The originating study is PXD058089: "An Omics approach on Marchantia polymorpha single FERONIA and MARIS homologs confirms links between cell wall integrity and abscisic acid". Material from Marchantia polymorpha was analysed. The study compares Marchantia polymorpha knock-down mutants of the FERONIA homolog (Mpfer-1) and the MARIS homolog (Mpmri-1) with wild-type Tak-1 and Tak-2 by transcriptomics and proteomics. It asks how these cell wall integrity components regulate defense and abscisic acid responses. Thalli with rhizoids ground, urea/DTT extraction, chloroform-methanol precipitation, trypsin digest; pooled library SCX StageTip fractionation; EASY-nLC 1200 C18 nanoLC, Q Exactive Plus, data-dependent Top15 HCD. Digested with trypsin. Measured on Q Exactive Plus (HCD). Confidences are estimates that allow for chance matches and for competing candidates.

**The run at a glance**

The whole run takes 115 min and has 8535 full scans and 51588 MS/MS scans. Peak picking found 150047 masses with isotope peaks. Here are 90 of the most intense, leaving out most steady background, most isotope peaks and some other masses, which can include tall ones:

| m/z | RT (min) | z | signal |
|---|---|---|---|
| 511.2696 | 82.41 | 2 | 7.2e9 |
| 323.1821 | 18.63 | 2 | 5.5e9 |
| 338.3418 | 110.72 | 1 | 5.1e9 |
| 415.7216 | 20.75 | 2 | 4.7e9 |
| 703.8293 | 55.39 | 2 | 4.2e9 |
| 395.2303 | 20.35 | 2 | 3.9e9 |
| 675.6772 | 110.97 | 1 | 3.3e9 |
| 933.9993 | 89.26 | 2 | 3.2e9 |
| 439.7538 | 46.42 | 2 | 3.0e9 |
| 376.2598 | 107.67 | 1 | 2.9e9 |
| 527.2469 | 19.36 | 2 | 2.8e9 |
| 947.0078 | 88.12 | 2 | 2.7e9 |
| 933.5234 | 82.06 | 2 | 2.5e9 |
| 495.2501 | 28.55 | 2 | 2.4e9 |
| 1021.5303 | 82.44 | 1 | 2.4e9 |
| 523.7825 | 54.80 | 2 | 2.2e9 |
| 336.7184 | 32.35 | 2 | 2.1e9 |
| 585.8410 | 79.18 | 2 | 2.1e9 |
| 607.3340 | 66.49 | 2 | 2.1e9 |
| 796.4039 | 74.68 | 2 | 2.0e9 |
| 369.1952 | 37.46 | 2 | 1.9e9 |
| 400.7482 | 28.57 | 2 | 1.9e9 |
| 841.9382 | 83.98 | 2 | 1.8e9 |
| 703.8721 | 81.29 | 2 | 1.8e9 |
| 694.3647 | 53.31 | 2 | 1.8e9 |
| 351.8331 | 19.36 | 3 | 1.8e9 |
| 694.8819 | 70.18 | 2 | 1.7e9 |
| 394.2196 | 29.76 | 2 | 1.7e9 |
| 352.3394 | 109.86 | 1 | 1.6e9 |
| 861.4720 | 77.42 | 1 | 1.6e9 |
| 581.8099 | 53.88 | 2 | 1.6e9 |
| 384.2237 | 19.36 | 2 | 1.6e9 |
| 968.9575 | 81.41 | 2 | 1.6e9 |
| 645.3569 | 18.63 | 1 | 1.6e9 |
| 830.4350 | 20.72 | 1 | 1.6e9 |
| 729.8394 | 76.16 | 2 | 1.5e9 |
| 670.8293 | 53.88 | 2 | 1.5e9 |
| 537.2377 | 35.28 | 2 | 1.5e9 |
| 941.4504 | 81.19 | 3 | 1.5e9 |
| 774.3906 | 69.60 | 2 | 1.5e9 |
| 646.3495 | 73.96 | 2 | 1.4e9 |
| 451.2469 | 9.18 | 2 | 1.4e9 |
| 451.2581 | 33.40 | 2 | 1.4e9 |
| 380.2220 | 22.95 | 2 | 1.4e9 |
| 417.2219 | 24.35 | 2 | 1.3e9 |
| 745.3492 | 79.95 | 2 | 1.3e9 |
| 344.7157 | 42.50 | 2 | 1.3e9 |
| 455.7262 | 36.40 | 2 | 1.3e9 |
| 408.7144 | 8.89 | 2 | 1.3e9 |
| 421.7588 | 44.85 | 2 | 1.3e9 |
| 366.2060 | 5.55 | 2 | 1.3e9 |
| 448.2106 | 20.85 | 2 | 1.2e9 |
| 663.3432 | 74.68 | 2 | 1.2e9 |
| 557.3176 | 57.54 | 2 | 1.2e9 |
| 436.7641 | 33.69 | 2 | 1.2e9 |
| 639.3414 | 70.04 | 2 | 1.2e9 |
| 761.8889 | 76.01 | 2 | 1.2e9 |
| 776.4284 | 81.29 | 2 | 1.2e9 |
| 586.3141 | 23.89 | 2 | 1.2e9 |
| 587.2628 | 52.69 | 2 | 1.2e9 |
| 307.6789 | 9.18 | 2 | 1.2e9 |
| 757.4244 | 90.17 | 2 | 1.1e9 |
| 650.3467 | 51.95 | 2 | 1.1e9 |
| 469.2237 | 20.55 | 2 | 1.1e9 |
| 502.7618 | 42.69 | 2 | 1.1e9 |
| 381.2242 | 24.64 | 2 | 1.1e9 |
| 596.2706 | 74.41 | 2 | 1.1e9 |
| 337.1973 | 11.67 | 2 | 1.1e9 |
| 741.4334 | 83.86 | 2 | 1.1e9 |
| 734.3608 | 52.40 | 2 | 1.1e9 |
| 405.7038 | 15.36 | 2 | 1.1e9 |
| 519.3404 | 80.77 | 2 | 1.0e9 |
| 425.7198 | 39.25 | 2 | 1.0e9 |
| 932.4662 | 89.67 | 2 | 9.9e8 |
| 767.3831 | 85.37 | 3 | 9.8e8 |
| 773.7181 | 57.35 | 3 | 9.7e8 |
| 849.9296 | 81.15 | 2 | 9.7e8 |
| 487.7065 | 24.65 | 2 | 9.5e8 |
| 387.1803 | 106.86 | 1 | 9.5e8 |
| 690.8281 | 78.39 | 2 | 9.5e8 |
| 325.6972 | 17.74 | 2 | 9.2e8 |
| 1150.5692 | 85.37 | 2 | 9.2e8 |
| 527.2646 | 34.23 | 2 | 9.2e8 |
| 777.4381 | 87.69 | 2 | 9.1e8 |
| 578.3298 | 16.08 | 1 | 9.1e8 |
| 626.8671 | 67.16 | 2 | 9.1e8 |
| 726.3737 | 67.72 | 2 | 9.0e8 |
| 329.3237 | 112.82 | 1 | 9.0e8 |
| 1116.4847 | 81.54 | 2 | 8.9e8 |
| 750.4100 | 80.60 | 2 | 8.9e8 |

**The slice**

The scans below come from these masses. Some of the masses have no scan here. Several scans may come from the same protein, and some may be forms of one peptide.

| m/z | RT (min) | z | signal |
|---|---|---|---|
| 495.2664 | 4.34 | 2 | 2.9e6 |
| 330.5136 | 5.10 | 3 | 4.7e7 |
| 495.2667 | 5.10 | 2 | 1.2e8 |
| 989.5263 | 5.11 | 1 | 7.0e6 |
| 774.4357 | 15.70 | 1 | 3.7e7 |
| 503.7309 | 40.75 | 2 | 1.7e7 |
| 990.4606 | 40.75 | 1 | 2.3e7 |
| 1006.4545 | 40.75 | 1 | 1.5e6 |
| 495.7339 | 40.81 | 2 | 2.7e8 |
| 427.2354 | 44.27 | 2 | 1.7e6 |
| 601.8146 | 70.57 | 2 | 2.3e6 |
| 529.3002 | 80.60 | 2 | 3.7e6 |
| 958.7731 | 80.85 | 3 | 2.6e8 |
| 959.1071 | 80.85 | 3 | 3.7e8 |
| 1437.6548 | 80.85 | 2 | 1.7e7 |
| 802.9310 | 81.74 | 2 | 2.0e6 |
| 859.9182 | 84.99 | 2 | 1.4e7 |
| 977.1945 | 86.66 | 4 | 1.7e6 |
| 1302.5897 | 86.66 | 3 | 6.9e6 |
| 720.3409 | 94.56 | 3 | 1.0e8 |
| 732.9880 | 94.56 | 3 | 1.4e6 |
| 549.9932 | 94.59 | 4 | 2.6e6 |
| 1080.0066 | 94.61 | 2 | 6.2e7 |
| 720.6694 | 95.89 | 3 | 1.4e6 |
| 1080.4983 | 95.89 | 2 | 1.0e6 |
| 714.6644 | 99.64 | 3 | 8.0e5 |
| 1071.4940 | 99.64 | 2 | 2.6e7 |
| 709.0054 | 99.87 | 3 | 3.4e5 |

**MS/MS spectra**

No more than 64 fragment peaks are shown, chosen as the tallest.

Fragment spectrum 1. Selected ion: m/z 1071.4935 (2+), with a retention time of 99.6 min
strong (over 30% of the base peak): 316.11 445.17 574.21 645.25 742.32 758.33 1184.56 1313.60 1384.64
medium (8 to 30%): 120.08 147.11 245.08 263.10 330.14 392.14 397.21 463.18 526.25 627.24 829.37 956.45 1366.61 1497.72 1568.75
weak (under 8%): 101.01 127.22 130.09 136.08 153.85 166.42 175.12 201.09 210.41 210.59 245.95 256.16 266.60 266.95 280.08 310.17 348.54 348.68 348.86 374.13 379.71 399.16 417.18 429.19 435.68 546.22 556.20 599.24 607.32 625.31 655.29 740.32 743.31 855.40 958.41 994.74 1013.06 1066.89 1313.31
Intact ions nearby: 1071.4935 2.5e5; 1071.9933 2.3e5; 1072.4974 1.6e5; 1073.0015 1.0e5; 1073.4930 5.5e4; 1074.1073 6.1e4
Proposed sequence: (pyro)-QAFDEAIAELDTLSEESYK
P(correct): 0.99
Assignments: 147.11: y1+; 310.17: y2+; 397.21: y3+; 526.25: y4+; 655.29: y5+; 742.32: y6+; 855.40: y7+; 956.45: y8+; 1184.56: y10+; 1313.60: y11+; 1384.64: y12+; 1497.72: y13+; 1568.75: y14+; 330.14: b3+; 445.17: b4+; 574.21: b5+; 645.25: b6+; 758.33: b7+; 829.37: b8+; 958.41: b9+; 130.09: y1-NH3+; 1366.61: y12-H2O+; 556.20: b5-H2O+; 627.24: b6-H2O+; 740.32: b7-H2O+; 417.18: a4+; 201.09: int(EA); 245.08: int(DE); 256.16: int(AIA); 263.10: int(FD); 316.11: int(DEA); 374.13: int(FDE-H2O); 392.14: int(FDE); 463.18: int(AFDE); 120.08: immonium F; 136.08: immonium Y

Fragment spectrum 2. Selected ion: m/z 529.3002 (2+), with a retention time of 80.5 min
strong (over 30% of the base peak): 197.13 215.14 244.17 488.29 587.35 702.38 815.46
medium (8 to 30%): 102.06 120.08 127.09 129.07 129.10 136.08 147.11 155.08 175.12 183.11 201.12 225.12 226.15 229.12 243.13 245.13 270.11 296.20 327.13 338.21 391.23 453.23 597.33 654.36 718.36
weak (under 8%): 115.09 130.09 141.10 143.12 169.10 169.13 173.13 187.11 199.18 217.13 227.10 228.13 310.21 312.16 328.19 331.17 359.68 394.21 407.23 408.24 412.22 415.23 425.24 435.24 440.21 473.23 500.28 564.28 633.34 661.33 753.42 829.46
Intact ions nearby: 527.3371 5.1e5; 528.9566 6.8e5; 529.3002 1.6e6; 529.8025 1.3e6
Proposed sequence: EIIDVPFPK
P(correct): 0.99
Assignments: 147.11: y1+; 244.17: y2+; 391.23: y3+; 488.29: y4+; 587.35: y5+; 702.38: y6+; 815.46: y7+; 408.24: y7++; 243.13: b2+; 129.10: y1-H2O+; 130.09: y1-NH3+; 226.15: y2-H2O+; 225.12: b2-H2O+; 338.21: b3-H2O+; 453.23: b4-H2O+; 102.06: a1+; 215.14: a2+; 169.13: int(VP-CO); 197.13: int(VP); 201.12: int(ID-CO); 217.13: int(PF-CO); 229.12: int(ID); 245.13: int(PF); 312.16: int(DVP); 328.19: int(IDV); 425.24: int(IDVP); 120.08: immonium F

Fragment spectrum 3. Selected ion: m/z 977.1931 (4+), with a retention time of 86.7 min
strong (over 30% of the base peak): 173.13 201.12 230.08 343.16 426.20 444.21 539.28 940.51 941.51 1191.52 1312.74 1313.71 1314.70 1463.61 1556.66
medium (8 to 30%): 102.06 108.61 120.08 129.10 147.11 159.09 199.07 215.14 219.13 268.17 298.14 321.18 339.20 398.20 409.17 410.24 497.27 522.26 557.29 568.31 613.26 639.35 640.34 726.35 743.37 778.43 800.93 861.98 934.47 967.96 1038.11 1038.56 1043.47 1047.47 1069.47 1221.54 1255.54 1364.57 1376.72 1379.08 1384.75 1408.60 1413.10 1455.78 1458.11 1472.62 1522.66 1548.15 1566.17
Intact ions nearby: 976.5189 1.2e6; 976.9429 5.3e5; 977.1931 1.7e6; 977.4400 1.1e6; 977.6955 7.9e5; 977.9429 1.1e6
Proposed sequence: DNLTLWTSDLQEDGGEDQPKGDDAVRAEEGEVESIS at M+1
P(correct): 0.60
Assignments: 219.13: y2+; 230.08: b2+; 343.16: b3+; 444.21: b4+; 557.29: b5+; 743.37: b6+; 201.12: y2-H2O+; 1522.66: y29-NH3++; 426.20: b4-H2O+; 539.28: b5-H2O+; 726.35: b6-NH3+; 398.20: int(PKGD); 102.06: immonium E; 159.09: immonium W

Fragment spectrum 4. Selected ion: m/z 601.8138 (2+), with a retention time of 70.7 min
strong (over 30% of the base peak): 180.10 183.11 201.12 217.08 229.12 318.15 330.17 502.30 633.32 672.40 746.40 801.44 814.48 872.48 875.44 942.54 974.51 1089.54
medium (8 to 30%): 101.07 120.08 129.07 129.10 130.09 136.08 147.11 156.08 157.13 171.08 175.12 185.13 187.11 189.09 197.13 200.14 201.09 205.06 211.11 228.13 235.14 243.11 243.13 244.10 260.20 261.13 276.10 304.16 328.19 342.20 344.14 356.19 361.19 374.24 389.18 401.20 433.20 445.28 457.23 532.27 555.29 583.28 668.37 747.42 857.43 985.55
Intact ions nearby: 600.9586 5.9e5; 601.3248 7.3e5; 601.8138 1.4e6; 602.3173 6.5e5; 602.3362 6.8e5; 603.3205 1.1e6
Proposed sequence: LDVELTVEER
P(correct): 0.90
Assignments: 175.12: y1+; 304.16: y2+; 433.20: y3+; 532.27: y4+; 633.32: y5+; 746.40: y6+; 875.44: y7+; 974.51: y8+; 1089.54: y9+; 229.12: b2+; 328.19: b3+; 457.23: b4+; 857.43: y7-H2O+; 211.11: b2-H2O+; 201.12: a2+; 342.20: int(VEL); 344.14: int(DVE)
Another precursor seems to contribute: TDLAEAVGANLK (2+, m/z 601.32): 147.11: y1+; 217.08: b2+; 260.20: y2+; 330.17: b3+; 374.24: y3+; 401.20: b4+; 445.28: y4+; 502.30: y5+; 672.40: y7+; 801.44: y8+; 872.48: y9+

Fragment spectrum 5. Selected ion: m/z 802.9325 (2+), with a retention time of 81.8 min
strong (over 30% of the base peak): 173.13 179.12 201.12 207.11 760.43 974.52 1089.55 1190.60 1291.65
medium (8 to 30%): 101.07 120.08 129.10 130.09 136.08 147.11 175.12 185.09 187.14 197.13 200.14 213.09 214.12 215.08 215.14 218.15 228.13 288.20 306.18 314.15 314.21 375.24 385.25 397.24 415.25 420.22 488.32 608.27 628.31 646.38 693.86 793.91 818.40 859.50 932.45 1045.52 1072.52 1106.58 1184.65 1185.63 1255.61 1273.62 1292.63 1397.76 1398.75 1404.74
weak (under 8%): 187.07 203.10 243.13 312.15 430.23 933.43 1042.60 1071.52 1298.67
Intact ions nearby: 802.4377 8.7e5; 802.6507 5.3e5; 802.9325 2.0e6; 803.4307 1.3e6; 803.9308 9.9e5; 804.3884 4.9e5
Proposed sequence: SILTTDDVNSALSLR
P(correct): 0.90
Assignments: 175.12: y1+; 288.20: y2+; 375.24: y3+; 488.32: y4+; 646.38: y6+; 760.43: y7+; 859.50: y8+; 974.52: y9+; 1089.55: y10+; 1190.60: y11+; 1291.65: y12+; 1404.74: y13+; 201.12: b2+; 314.21: b3+; 415.25: b4+; 1072.52: y10-NH3+; 693.86: y13-H2O++; 397.24: b4-H2O+; 173.13: a2+; 793.91: parent-H2O++; 185.09: int(TT-H2O); 187.14: int(LT-CO); 197.13: int(LT-H2O); 203.10: int(TT); 214.12: int(VN); 215.14: int(LT)

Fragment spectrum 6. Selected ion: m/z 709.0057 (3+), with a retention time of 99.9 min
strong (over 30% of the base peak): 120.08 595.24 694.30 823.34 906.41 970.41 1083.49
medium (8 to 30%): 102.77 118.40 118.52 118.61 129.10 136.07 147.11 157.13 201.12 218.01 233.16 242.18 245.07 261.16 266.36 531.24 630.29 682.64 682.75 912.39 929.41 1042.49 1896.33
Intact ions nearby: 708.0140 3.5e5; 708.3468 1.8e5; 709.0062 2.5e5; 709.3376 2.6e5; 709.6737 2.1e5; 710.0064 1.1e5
Proposed sequence: DENTGLVEAIIFEVADM(ox)DK
P(correct): 0.90
Assignments: 147.11: y1+; 595.24: y5+; 694.30: y6+; 823.34: y7+; 970.41: y8+; 1083.49: y9+; 245.07: b2+; 929.41: b9+; 1042.49: b10+; 129.10: y1-H2O+; 531.24: y5-CH4SO+; 906.41: y8-CH4SO+; 912.39: b9-NH3+; 233.16: int(IF-CO); 261.16: int(IF); 120.08: immonium F

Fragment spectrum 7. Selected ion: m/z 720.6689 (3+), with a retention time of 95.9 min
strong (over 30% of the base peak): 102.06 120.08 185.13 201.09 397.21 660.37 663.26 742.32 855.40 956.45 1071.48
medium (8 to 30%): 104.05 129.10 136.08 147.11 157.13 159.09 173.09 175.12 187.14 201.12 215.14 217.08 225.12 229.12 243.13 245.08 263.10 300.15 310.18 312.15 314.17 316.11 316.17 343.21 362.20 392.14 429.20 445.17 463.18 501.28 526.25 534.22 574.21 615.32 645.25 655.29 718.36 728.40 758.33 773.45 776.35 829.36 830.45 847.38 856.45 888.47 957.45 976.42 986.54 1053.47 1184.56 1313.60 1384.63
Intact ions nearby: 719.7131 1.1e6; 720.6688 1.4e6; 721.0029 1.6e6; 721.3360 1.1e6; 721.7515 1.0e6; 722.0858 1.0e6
Against scan 1, the neutral mass is about 18.01 Da heavier. The peaks in common include scan 1's y3+, y4+, y5+, y6+, y7+, y8+, y10+ and y11+. Shifted by that mass: that scan's b4+ to 463.18, b6+ to 663.26, b7+ to 776.35, b8+ to 847.38, b9+ to 976.42.
Proposed sequence: Q(deam)AFDEAIAELDTLSEESYK
P(correct): 0.99
Assignments: 147.11: y1+; 310.18: y2+; 397.21: y3+; 526.25: y4+; 655.29: y5+; 742.32: y6+; 855.40: y7+; 956.45: y8+; 1071.48: y9+; 1184.56: y10+; 1313.60: y11+; 201.09: b2+; 463.18: b4+; 663.26: b6+; 776.35: b7+; 847.38: b8+; 976.42: b9+; 129.10: y1-H2O+; 1053.47: y9-H2O+; 445.17: b4-H2O+; 574.21: b5-H2O+; 645.25: b6-H2O+; 758.33: b7-H2O+; 829.36: b8-H2O+; 102.06: a1+; 173.09: a2+; 157.13: int(AI-CO); 185.13: int(AI); 187.14: int(TL-CO); 201.12: int(LS); 215.14: int(TL); 217.08: int(DT); 225.12: int(EL-H2O); 229.12: int(LD); 243.13: int(EL); 245.08: int(DE); 263.10: int(FD); 314.17: int(EAI); 316.11: int(DEA); 392.14: int(FDE); 429.20: int(DEAI); 120.08: immonium F; 136.08: immonium Y

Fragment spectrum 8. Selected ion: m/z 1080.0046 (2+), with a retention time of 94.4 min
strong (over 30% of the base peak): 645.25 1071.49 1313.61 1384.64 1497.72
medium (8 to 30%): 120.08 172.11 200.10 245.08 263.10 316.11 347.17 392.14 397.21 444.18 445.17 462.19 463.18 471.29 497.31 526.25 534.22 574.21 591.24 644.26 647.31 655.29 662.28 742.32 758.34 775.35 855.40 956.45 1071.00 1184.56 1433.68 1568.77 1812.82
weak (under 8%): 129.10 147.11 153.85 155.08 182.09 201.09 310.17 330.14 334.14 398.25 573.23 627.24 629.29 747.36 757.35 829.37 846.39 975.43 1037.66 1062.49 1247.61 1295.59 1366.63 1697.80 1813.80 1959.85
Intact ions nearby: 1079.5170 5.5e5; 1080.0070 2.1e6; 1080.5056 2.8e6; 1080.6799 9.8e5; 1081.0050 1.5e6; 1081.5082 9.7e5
Compared with scan 7, the neutral mass is about 0.99 Da lighter. The peaks in common include that scan's y4+, y5+, y6+, y7+, y8+, y9+, y10+ and y11+. Moved by the same mass: scan 7's b2+ to 200.10, b4+ to 462.19, b6+ to 662.28, b7+ to 775.35, b8+ to 846.39.
Proposed sequence: QAFDEAIAELDTLSEESYK
P(correct): 0.99
Assignments: 147.11: y1+; 310.17: y2+; 397.21: y3+; 526.25: y4+; 655.29: y5+; 742.32: y6+; 855.40: y7+; 956.45: y8+; 1071.49: y9+; 1184.56: y10+; 1313.61: y11+; 1384.64: y12+; 1497.72: y13+; 1568.77: y14+; 1697.80: y15+; 1812.82: y16+; 200.10: b2+; 347.17: b3+; 462.19: b4+; 591.24: b5+; 662.28: b6+; 775.35: b7+; 846.39: b8+; 975.43: b9+; 129.10: y1-H2O+; 1295.59: y11-H2O+; 1366.63: y12-H2O+; 182.09: b2-H2O+; 330.14: b3-NH3+; 444.18: b4-H2O+; 445.17: b4-NH3+; 573.23: b5-H2O+; 574.21: b5-NH3+; 644.26: b6-H2O+; 645.25: b6-NH3+; 757.35: b7-H2O+; 758.34: b7-NH3+; 829.37: b8-NH3+; 172.11: a2+; 747.36: a7+; 1071.00: parent-H2O++; 201.09: int(EA); 245.08: int(DE); 263.10: int(FD); 316.11: int(DEA); 334.14: int(AFD); 392.14: int(FDE); 463.18: int(AFDE); 120.08: immonium F

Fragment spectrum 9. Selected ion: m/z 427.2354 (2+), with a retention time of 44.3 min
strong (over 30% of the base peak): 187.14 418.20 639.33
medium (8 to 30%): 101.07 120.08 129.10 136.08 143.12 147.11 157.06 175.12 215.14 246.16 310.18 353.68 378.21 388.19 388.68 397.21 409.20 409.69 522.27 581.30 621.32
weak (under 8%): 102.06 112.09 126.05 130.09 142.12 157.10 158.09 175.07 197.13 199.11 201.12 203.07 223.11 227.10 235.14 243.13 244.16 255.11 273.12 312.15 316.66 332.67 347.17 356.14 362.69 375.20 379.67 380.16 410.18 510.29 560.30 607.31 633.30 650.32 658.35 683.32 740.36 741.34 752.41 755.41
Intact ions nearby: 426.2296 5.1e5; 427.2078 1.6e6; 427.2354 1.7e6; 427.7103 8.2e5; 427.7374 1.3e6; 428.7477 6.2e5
Proposed sequence: TIEISYK
P(correct): 0.99
Assignments: 147.11: y1+; 310.18: y2+; 397.21: y3+; 510.29: y4+; 639.33: y5+; 752.41: y6+; 215.14: b2+; 129.10: y1-H2O+; 130.09: y1-NH3+; 621.32: y5-H2O+; 197.13: b2-H2O+; 187.14: a2+; 102.06: immonium E; 136.08: immonium Y

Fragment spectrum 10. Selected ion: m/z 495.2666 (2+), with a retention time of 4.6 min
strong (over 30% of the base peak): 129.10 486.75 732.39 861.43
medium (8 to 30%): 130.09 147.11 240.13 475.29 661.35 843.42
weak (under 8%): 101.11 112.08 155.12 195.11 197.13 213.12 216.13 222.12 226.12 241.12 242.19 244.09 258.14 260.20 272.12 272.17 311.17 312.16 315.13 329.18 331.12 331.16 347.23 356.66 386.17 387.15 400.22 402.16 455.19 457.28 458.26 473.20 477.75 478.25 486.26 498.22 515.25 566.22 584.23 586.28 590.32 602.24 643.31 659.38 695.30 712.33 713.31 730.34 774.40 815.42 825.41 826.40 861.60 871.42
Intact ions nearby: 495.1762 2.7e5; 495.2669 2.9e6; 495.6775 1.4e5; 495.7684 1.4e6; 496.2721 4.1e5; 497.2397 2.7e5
Proposed sequence: KEAADQSLK
P(correct): 0.99
Assignments: 147.11: y1+; 260.20: y2+; 347.23: y3+; 475.29: y4+; 590.32: y5+; 661.35: y6+; 732.39: y7+; 861.43: y8+; 258.14: b2+; 329.18: b3+; 400.22: b4+; 515.25: b5+; 730.34: b7+; 843.42: b8+; 129.10: y1-H2O+; 130.09: y1-NH3+; 242.19: y2-H2O+; 457.28: y4-H2O+; 458.26: y4-NH3+; 240.13: b2-H2O+; 241.12: b2-NH3+; 311.17: b3-H2O+; 312.16: b3-NH3+; 498.22: b5-NH3+; 712.33: b7-H2O+; 713.31: b7-NH3+; 356.66: b7-H2O++; 825.41: b8-H2O+; 826.40: b8-NH3+; 101.11: a1+; 486.26: parent-H2O++; 486.75: parent-NH3++; 244.09: int(DQ); 272.12: int(EAA); 315.13: int(ADQ); 331.12: int(DQS); 386.17: int(AADQ); 387.15: int(EAAD); 402.16: int(ADQS)

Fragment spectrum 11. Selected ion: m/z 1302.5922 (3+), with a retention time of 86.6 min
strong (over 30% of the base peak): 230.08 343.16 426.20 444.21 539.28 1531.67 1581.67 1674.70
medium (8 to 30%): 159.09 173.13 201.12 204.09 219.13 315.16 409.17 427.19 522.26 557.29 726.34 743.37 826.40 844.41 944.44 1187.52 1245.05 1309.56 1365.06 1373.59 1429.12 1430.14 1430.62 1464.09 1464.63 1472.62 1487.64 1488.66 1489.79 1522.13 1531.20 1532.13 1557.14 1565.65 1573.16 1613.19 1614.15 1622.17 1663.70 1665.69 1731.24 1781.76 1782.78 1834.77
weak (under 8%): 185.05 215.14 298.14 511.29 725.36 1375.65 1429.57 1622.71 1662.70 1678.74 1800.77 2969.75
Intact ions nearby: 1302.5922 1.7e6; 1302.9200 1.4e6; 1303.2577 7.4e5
Proposed sequence: DNLTLWTSDLQEDGGEDQPKGDDAVRAEEGEVESIS at M+1
P(correct): 0.90
Assignments: 219.13: y2+; 1375.65: y13+; 1662.70: y16+; 944.44: y18++; 1187.52: y23++; 1245.05: y24++; 1309.56: y25++; 1373.59: y26++; 1430.14: y27++; 1487.64: y28++; 1531.20: y29++; 1581.67: y30++; 1674.70: y31++; 1731.24: y32++; 1781.76: y33++; 230.08: b2+; 343.16: b3+; 444.21: b4+; 557.29: b5+; 743.37: b6+; 844.41: b7+; 1531.67: b13+; 201.12: y2-H2O+; 1365.06: y26-NH3++; 1522.13: y29-H2O++; 1573.16: y30-NH3++; 1665.69: y31-H2O++; 426.20: b4-H2O+; 539.28: b5-H2O+; 725.36: b6-H2O+; 726.34: b6-NH3+; 826.40: b7-H2O+; 1613.19: b30-NH3++; 1834.77: b34-H2O++; 315.16: a3+; 215.14: int(LT); 159.09: immonium W; 1663.70: y16+ iso1

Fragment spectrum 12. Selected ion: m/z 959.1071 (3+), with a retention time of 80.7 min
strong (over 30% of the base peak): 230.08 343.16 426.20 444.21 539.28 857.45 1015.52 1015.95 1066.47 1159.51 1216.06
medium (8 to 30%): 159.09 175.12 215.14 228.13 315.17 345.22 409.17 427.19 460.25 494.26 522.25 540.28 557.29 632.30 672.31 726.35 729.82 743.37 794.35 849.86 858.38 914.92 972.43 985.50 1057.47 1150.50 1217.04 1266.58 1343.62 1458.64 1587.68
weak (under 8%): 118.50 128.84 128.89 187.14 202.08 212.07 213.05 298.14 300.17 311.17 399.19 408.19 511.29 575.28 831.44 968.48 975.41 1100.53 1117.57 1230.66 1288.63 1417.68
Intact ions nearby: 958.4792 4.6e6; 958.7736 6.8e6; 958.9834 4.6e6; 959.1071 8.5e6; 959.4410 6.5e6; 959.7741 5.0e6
Proposed sequence: DNLTLWTSDLQEDGGEDQPKGDDAVR at M+1
P(correct): 0.99
Assignments: 175.12: y1+; 345.22: y3+; 460.25: y4+; 575.28: y5+; 632.30: y6+; 857.45: y8+; 985.50: y9+; 1100.53: y10+; 1343.62: y13+; 672.31: y13++; 1458.64: y14+; 729.82: y14++; 1587.68: y15+; 794.35: y15++; 914.92: y17++; 972.43: y18++; 1015.95: y19++; 1066.47: y20++; 1159.51: y21++; 1216.06: y22++; 1266.58: y23++; 230.08: b2+; 343.16: b3+; 444.21: b4+; 557.29: b5+; 743.37: b6+; 968.48: y9-NH3+; 849.86: y16-NH3++; 1057.47: y20-H2O++; 212.07: b2-H2O+; 213.05: b2-NH3+; 426.20: b4-H2O+; 539.28: b5-H2O+; 726.35: b6-NH3+; 202.08: a2+; 315.17: a3+; 187.14: int(LT-CO); 215.14: int(LT); 228.13: int(NL); 300.17: int(LW); 159.09: immonium W

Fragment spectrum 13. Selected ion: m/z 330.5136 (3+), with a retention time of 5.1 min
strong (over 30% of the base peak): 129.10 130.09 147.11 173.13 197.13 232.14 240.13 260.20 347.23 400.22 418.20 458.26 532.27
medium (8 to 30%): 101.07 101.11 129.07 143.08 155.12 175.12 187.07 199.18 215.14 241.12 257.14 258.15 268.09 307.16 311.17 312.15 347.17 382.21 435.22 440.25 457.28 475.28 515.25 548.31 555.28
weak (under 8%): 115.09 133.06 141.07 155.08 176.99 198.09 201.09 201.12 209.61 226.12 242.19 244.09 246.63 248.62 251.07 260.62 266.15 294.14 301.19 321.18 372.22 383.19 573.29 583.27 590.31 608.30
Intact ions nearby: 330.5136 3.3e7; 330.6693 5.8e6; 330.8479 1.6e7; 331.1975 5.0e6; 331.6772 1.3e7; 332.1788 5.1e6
Same neutral mass as scan 10, at another charge and at about the same time. The peaks in common include that scan's b2+, b4+, b5+, y1+, y2+, y3+, y4+ and y5+.
Proposed sequence: KEAADQSLK
P(correct): 0.99
Assignments: 147.11: y1+; 260.20: y2+; 347.23: y3+; 475.28: y4+; 590.31: y5+; 258.15: b2+; 400.22: b4+; 515.25: b5+; 129.10: y1-H2O+; 130.09: y1-NH3+; 242.19: y2-H2O+; 457.28: y4-H2O+; 458.26: y4-NH3+; 573.29: y5-NH3+; 240.13: b2-H2O+; 241.12: b2-NH3+; 311.17: b3-H2O+; 312.15: b3-NH3+; 382.21: b4-H2O+; 383.19: b4-NH3+; 101.11: a1+; 301.19: a3+; 372.22: a4+; 115.09: int(AA-CO); 143.08: int(AA); 173.13: int(SL-CO); 187.07: int(AD); 201.09: int(EA); 201.12: int(SL); 244.09: int(DQ); 101.07: immonium Q

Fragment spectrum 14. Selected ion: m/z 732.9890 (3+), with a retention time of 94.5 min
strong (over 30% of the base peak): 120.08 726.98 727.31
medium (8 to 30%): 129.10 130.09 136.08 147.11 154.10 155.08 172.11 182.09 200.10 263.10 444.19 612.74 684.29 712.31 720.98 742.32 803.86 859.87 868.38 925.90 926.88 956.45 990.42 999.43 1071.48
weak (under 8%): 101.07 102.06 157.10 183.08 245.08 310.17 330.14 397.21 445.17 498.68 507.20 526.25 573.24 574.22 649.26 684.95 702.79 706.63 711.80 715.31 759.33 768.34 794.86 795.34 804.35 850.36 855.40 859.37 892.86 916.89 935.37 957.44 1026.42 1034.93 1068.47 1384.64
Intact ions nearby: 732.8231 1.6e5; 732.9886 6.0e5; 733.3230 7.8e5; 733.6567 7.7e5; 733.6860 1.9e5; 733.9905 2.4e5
Compared with scan 8, the neutral mass is about 37.95 Da heavier. The peaks in common include that scan's y1+, y2+, y3+, y4+, y6+, y7+, y8+ and y9+.
Proposed sequence: QAFDEAIAELDTLSEESYK plus a calcium ion in place of two protons (+37.947 Da), site not determined
P(correct): 0.90
Assignments: 147.11: y1+; 310.17: y2+; 397.21: y3+; 526.25: y4+; 742.32: y6+; 855.40: y7+; 956.45: y8+; 1071.48: y9+; 711.80: y12++; 768.34: y13++; 803.86: y14++; 868.38: y15++; 925.90: y16++; 999.43: y17++; 1034.93: y18++; 200.10: b2+; 129.10: y1-H2O+; 130.09: y1-NH3+; 702.79: y12-H2O++; 759.33: y13-H2O++; 794.86: y14-H2O++; 795.34: y14-NH3++; 859.37: y15-H2O++; 859.87: y15-NH3++; 916.89: y16-H2O++; 990.42: y17-H2O++; 1026.42: y18-NH3++; 182.09: b2-H2O+; 183.08: b2-NH3+; 330.14: b3-NH3+; 444.19: b4-H2O+; 445.17: b4-NH3+; 574.22: b5-NH3+; 101.07: a1+; 172.11: a2+; 726.98: parent-H2O+++; 727.31: parent-NH3+++; 245.08: int(DE); 263.10: int(FD); 102.06: immonium E; 120.08: immonium F; 136.08: immonium Y

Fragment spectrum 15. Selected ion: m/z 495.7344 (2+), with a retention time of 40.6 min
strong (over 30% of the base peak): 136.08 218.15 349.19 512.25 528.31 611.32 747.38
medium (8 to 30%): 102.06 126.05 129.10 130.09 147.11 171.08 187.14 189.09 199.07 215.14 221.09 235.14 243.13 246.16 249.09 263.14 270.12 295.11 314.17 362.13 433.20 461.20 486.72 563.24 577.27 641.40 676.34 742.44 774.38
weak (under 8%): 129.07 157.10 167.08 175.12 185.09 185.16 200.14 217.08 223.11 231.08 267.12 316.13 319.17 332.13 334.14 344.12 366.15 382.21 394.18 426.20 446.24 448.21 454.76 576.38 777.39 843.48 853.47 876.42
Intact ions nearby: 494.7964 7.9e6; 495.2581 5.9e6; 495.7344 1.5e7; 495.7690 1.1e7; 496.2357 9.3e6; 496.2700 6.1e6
Proposed sequence: ESYVYMAK
P(correct): 0.99
Assignments: 147.11: y1+; 218.15: y2+; 349.19: y3+; 512.25: y4+; 611.32: y5+; 774.38: y6+; 217.08: b2+; 129.10: y1-H2O+; 130.09: y1-NH3+; 200.14: y2-H2O+; 199.07: b2-H2O+; 362.13: b3-H2O+; 461.20: b4-H2O+; 102.06: a1+; 189.09: a2+; 235.14: int(YV-CO); 263.14: int(YV); 267.12: int(YM-CO); 295.11: int(YM); 366.15: int(YMA); 394.18: int(VYM); 426.20: int(YVY); 136.08: immonium Y

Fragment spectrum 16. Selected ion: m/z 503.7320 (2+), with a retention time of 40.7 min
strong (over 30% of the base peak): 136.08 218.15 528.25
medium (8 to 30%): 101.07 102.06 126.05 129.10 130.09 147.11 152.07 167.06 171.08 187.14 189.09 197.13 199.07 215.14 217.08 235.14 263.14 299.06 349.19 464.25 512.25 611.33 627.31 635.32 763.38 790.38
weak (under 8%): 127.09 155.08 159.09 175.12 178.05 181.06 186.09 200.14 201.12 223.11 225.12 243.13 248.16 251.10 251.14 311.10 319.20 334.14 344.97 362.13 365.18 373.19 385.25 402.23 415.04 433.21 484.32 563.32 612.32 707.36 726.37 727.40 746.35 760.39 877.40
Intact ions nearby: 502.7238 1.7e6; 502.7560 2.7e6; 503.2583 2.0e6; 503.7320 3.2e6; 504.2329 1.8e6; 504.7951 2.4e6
Compared with scan 15, this peptide measures about 16.00 Da heavier. Shared peaks include scan 15's b2+, y1+ and y2+. Moved by the same mass: that scan's y3+ to 365.18, y4+ to 528.25, y5+ to 627.31, y6+ to 790.38.
Proposed sequence: ESYVYM(ox)AK
P(correct): 0.99
Assignments: 147.11: y1+; 218.15: y2+; 365.18: y3+; 528.25: y4+; 627.31: y5+; 790.38: y6+; 877.40: y7+; 217.08: b2+; 129.10: y1-H2O+; 130.09: y1-NH3+; 200.14: y2-H2O+; 201.12: y2-NH3+; 464.25: y4-CH4SO+; 563.32: y5-CH4SO+; 199.07: b2-H2O+; 362.13: b3-H2O+; 102.06: a1+; 189.09: a2+; 223.11: int(SY-CO); 235.14: int(YV-CO); 251.10: int(SY); 263.14: int(YV); 311.10: int(YM(ox)); 136.08: immonium Y

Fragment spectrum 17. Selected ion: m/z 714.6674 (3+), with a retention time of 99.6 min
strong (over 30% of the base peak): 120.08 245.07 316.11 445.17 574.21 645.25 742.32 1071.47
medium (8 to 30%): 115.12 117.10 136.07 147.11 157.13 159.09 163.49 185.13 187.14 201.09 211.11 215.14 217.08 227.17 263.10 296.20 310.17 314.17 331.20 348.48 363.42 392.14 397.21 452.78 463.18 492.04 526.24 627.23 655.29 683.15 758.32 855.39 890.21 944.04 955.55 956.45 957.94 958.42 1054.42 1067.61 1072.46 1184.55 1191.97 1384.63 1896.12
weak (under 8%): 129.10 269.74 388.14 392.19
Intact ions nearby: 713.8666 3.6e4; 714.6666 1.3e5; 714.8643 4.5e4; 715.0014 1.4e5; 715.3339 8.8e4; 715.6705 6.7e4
The same neutral mass as scan 1, at another charge and at about the same time. Shared peaks include that scan's y3+, y4+, y5+, y6+, y7+, y8+, y10+ and y12+.
Proposed sequence: (pyro)-QAFDEAIAELDTLSEESYK
P(correct): 0.90
Assignments: 147.11: y1+; 310.17: y2+; 397.21: y3+; 526.24: y4+; 655.29: y5+; 742.32: y6+; 855.39: y7+; 956.45: y8+; 1071.47: y9+; 1184.55: y10+; 1384.63: y12+; 445.17: b4+; 574.21: b5+; 645.25: b6+; 758.32: b7+; 958.42: b9+; 129.10: y1-H2O+; 627.23: b6-H2O+; 157.13: int(AI-CO); 185.13: int(AI); 187.14: int(TL-CO); 201.09: int(EA); 215.14: int(TL); 217.08: int(DT); 245.07: int(DE); 263.10: int(FD); 314.17: int(EAI); 316.11: int(DEA); 392.14: int(FDE); 463.18: int(AFDE); 120.08: immonium F; 136.07: immonium Y

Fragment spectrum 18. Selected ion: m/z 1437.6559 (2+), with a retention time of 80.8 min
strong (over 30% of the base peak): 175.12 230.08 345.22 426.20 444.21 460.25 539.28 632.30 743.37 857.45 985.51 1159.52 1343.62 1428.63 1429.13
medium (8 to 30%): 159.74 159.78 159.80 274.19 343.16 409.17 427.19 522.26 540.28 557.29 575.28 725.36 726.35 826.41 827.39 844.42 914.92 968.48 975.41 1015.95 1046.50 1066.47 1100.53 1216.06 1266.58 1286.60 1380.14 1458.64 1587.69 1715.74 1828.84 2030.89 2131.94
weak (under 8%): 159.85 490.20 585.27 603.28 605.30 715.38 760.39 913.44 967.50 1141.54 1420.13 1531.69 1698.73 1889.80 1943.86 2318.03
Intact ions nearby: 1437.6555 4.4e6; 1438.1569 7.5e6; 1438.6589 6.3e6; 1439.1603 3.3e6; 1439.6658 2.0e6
Proposed sequence: DNLTLWTSDLQEDGGEDQPKGDDAVR
P(correct): 0.99
Assignments: 175.12: y1+; 274.19: y2+; 345.22: y3+; 460.25: y4+; 575.28: y5+; 632.30: y6+; 760.39: y7+; 857.45: y8+; 985.51: y9+; 1100.53: y10+; 1286.60: y12+; 1343.62: y13+; 1458.64: y14+; 1587.69: y15+; 1715.74: y16+; 1828.84: y17+; 914.92: y17++; 1943.86: y18+; 2030.89: y19+; 1015.95: y19++; 2131.94: y20+; 1066.47: y20++; 2318.03: y21+; 1159.52: y21++; 1216.06: y22++; 1266.58: y23++; 1380.14: y25++; 230.08: b2+; 343.16: b3+; 444.21: b4+; 557.29: b5+; 743.37: b6+; 844.42: b7+; 1531.69: b13+; 1889.80: b17+; 967.50: y9-H2O+; 968.48: y9-NH3+; 1698.73: y16-NH3+; 426.20: b4-H2O+; 539.28: b5-H2O+; 725.36: b6-H2O+; 726.35: b6-NH3+; 826.41: b7-H2O+; 827.39: b7-NH3+; 913.44: b8-H2O+; 1141.54: b10-H2O+; 715.38: a6+; 490.20: int(WTSD)

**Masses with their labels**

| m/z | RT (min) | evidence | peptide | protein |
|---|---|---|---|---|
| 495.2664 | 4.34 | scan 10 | KEAADQSLK | 14-3-3 domain-containing protein (A0AAF6BZG6) |
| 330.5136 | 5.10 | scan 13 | KEAADQSLK | 14-3-3 domain-containing protein (A0AAF6BZG6) |
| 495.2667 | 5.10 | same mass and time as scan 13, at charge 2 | KEAADQSLK | 14-3-3 domain-containing protein (A0AAF6BZG6) |
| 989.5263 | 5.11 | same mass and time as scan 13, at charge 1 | KEAADQSLK | 14-3-3 domain-containing protein (A0AAF6BZG6) |
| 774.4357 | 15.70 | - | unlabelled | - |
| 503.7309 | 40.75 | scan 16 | ESYVYM(ox)AK | 14-3-3 domain-containing protein (A0AAF6BZG6) |
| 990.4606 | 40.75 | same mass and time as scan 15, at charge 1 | ESYVYMAK | 14-3-3 domain-containing protein (A0AAF6BZG6) |
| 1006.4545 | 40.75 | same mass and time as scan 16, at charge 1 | ESYVYM(ox)AK | 14-3-3 domain-containing protein (A0AAF6BZG6) |
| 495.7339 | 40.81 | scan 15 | ESYVYMAK | 14-3-3 domain-containing protein (A0AAF6BZG6) |
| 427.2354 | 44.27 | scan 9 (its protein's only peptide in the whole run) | TIEISYK | C-terminal of Roc (COR) domain-containing protein (A0AAF6B342) (rests on one peptide) |
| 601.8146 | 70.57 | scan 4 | LDVELTVEER | 14-3-3 domain-containing protein (A0AAF6BZG6) |
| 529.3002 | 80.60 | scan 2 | EIIDVPFPK | TATA box binding protein associated factor (TAF) histone-like fold domain-containing protein (A0A176VBH1) |
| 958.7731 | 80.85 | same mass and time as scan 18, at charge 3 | DNLTLWTSDLQEDGGEDQPKGDDAVR | 14-3-3 domain-containing protein (A0AAF6BZG6) |
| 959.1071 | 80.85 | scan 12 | DNLTLWTSDLQEDGGEDQPKGDDAVR at M+1 | 14-3-3 domain-containing protein (A0AAF6BZG6) |
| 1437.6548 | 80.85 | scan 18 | DNLTLWTSDLQEDGGEDQPKGDDAVR | 14-3-3 domain-containing protein (A0AAF6BZG6) |
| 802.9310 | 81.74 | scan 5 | SILTTDDVNSALSLR | TATA box binding protein associated factor (TAF) histone-like fold domain-containing protein (A0A176VBH1) |
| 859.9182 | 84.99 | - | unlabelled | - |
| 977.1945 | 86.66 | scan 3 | DNLTLWTSDLQEDGGEDQPKGDDAVRAEEGEVESIS at M+1 (uncertain) | 14-3-3 domain-containing protein (A0AAF6BZG6), if the peptide is right |
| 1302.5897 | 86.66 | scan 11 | DNLTLWTSDLQEDGGEDQPKGDDAVRAEEGEVESIS at M+1 | 14-3-3 domain-containing protein (A0AAF6BZG6) |
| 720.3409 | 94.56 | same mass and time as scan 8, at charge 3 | QAFDEAIAELDTLSEESYK | 14-3-3 domain-containing protein (A0AAF6BZG6) |
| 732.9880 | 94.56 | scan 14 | QAFDEAIAELDTLSEESYK, carrying a calcium ion in place of two protons (+37.947 Da) at an undetermined site | 14-3-3 domain-containing protein (A0AAF6BZG6) |
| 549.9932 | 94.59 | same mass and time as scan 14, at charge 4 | QAFDEAIAELDTLSEESYK with a calcium ion in place of two protons (+37.947 Da); the site is not settled | 14-3-3 domain-containing protein (A0AAF6BZG6) |
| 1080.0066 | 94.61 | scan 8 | QAFDEAIAELDTLSEESYK | 14-3-3 domain-containing protein (A0AAF6BZG6) |
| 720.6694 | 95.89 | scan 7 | Q(deam)AFDEAIAELDTLSEESYK | 14-3-3 domain-containing protein (A0AAF6BZG6) |
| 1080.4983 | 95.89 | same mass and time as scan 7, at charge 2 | Q(deam)AFDEAIAELDTLSEESYK | 14-3-3 domain-containing protein (A0AAF6BZG6) |
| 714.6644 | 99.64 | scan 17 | (pyro)-QAFDEAIAELDTLSEESYK | 14-3-3 domain-containing protein (A0AAF6BZG6) |
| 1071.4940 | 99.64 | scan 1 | (pyro)-QAFDEAIAELDTLSEESYK | 14-3-3 domain-containing protein (A0AAF6BZG6) |
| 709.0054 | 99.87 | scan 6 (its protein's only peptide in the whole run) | DENTGLVEAIIFEVADM(ox)DK | GOST seven transmembrane domain-containing protein (A0AAF6AQS4) (rests on one peptide) |

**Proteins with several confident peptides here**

- Scans 1, 4, 7, 8, 10, 11, 12, 13, 14, 15, 16, 17 and 18: 6 peptides of 14-3-3 domain-containing protein (Mp_7g14230, A0AAF6BZG6). These scans cover residues 8-15, 36-45, 145-153, 200-218 and 229-264 of its 264 residues. Scan 3 may belong here too.
- Scans 2 and 5: 2 peptides of TATA box binding protein associated factor (TAF) histone-like fold domain-containing protein (AXG93_723s1000, A0A176VBH1). These scans cover residues 54-68 and 105-113 of its 548 residues.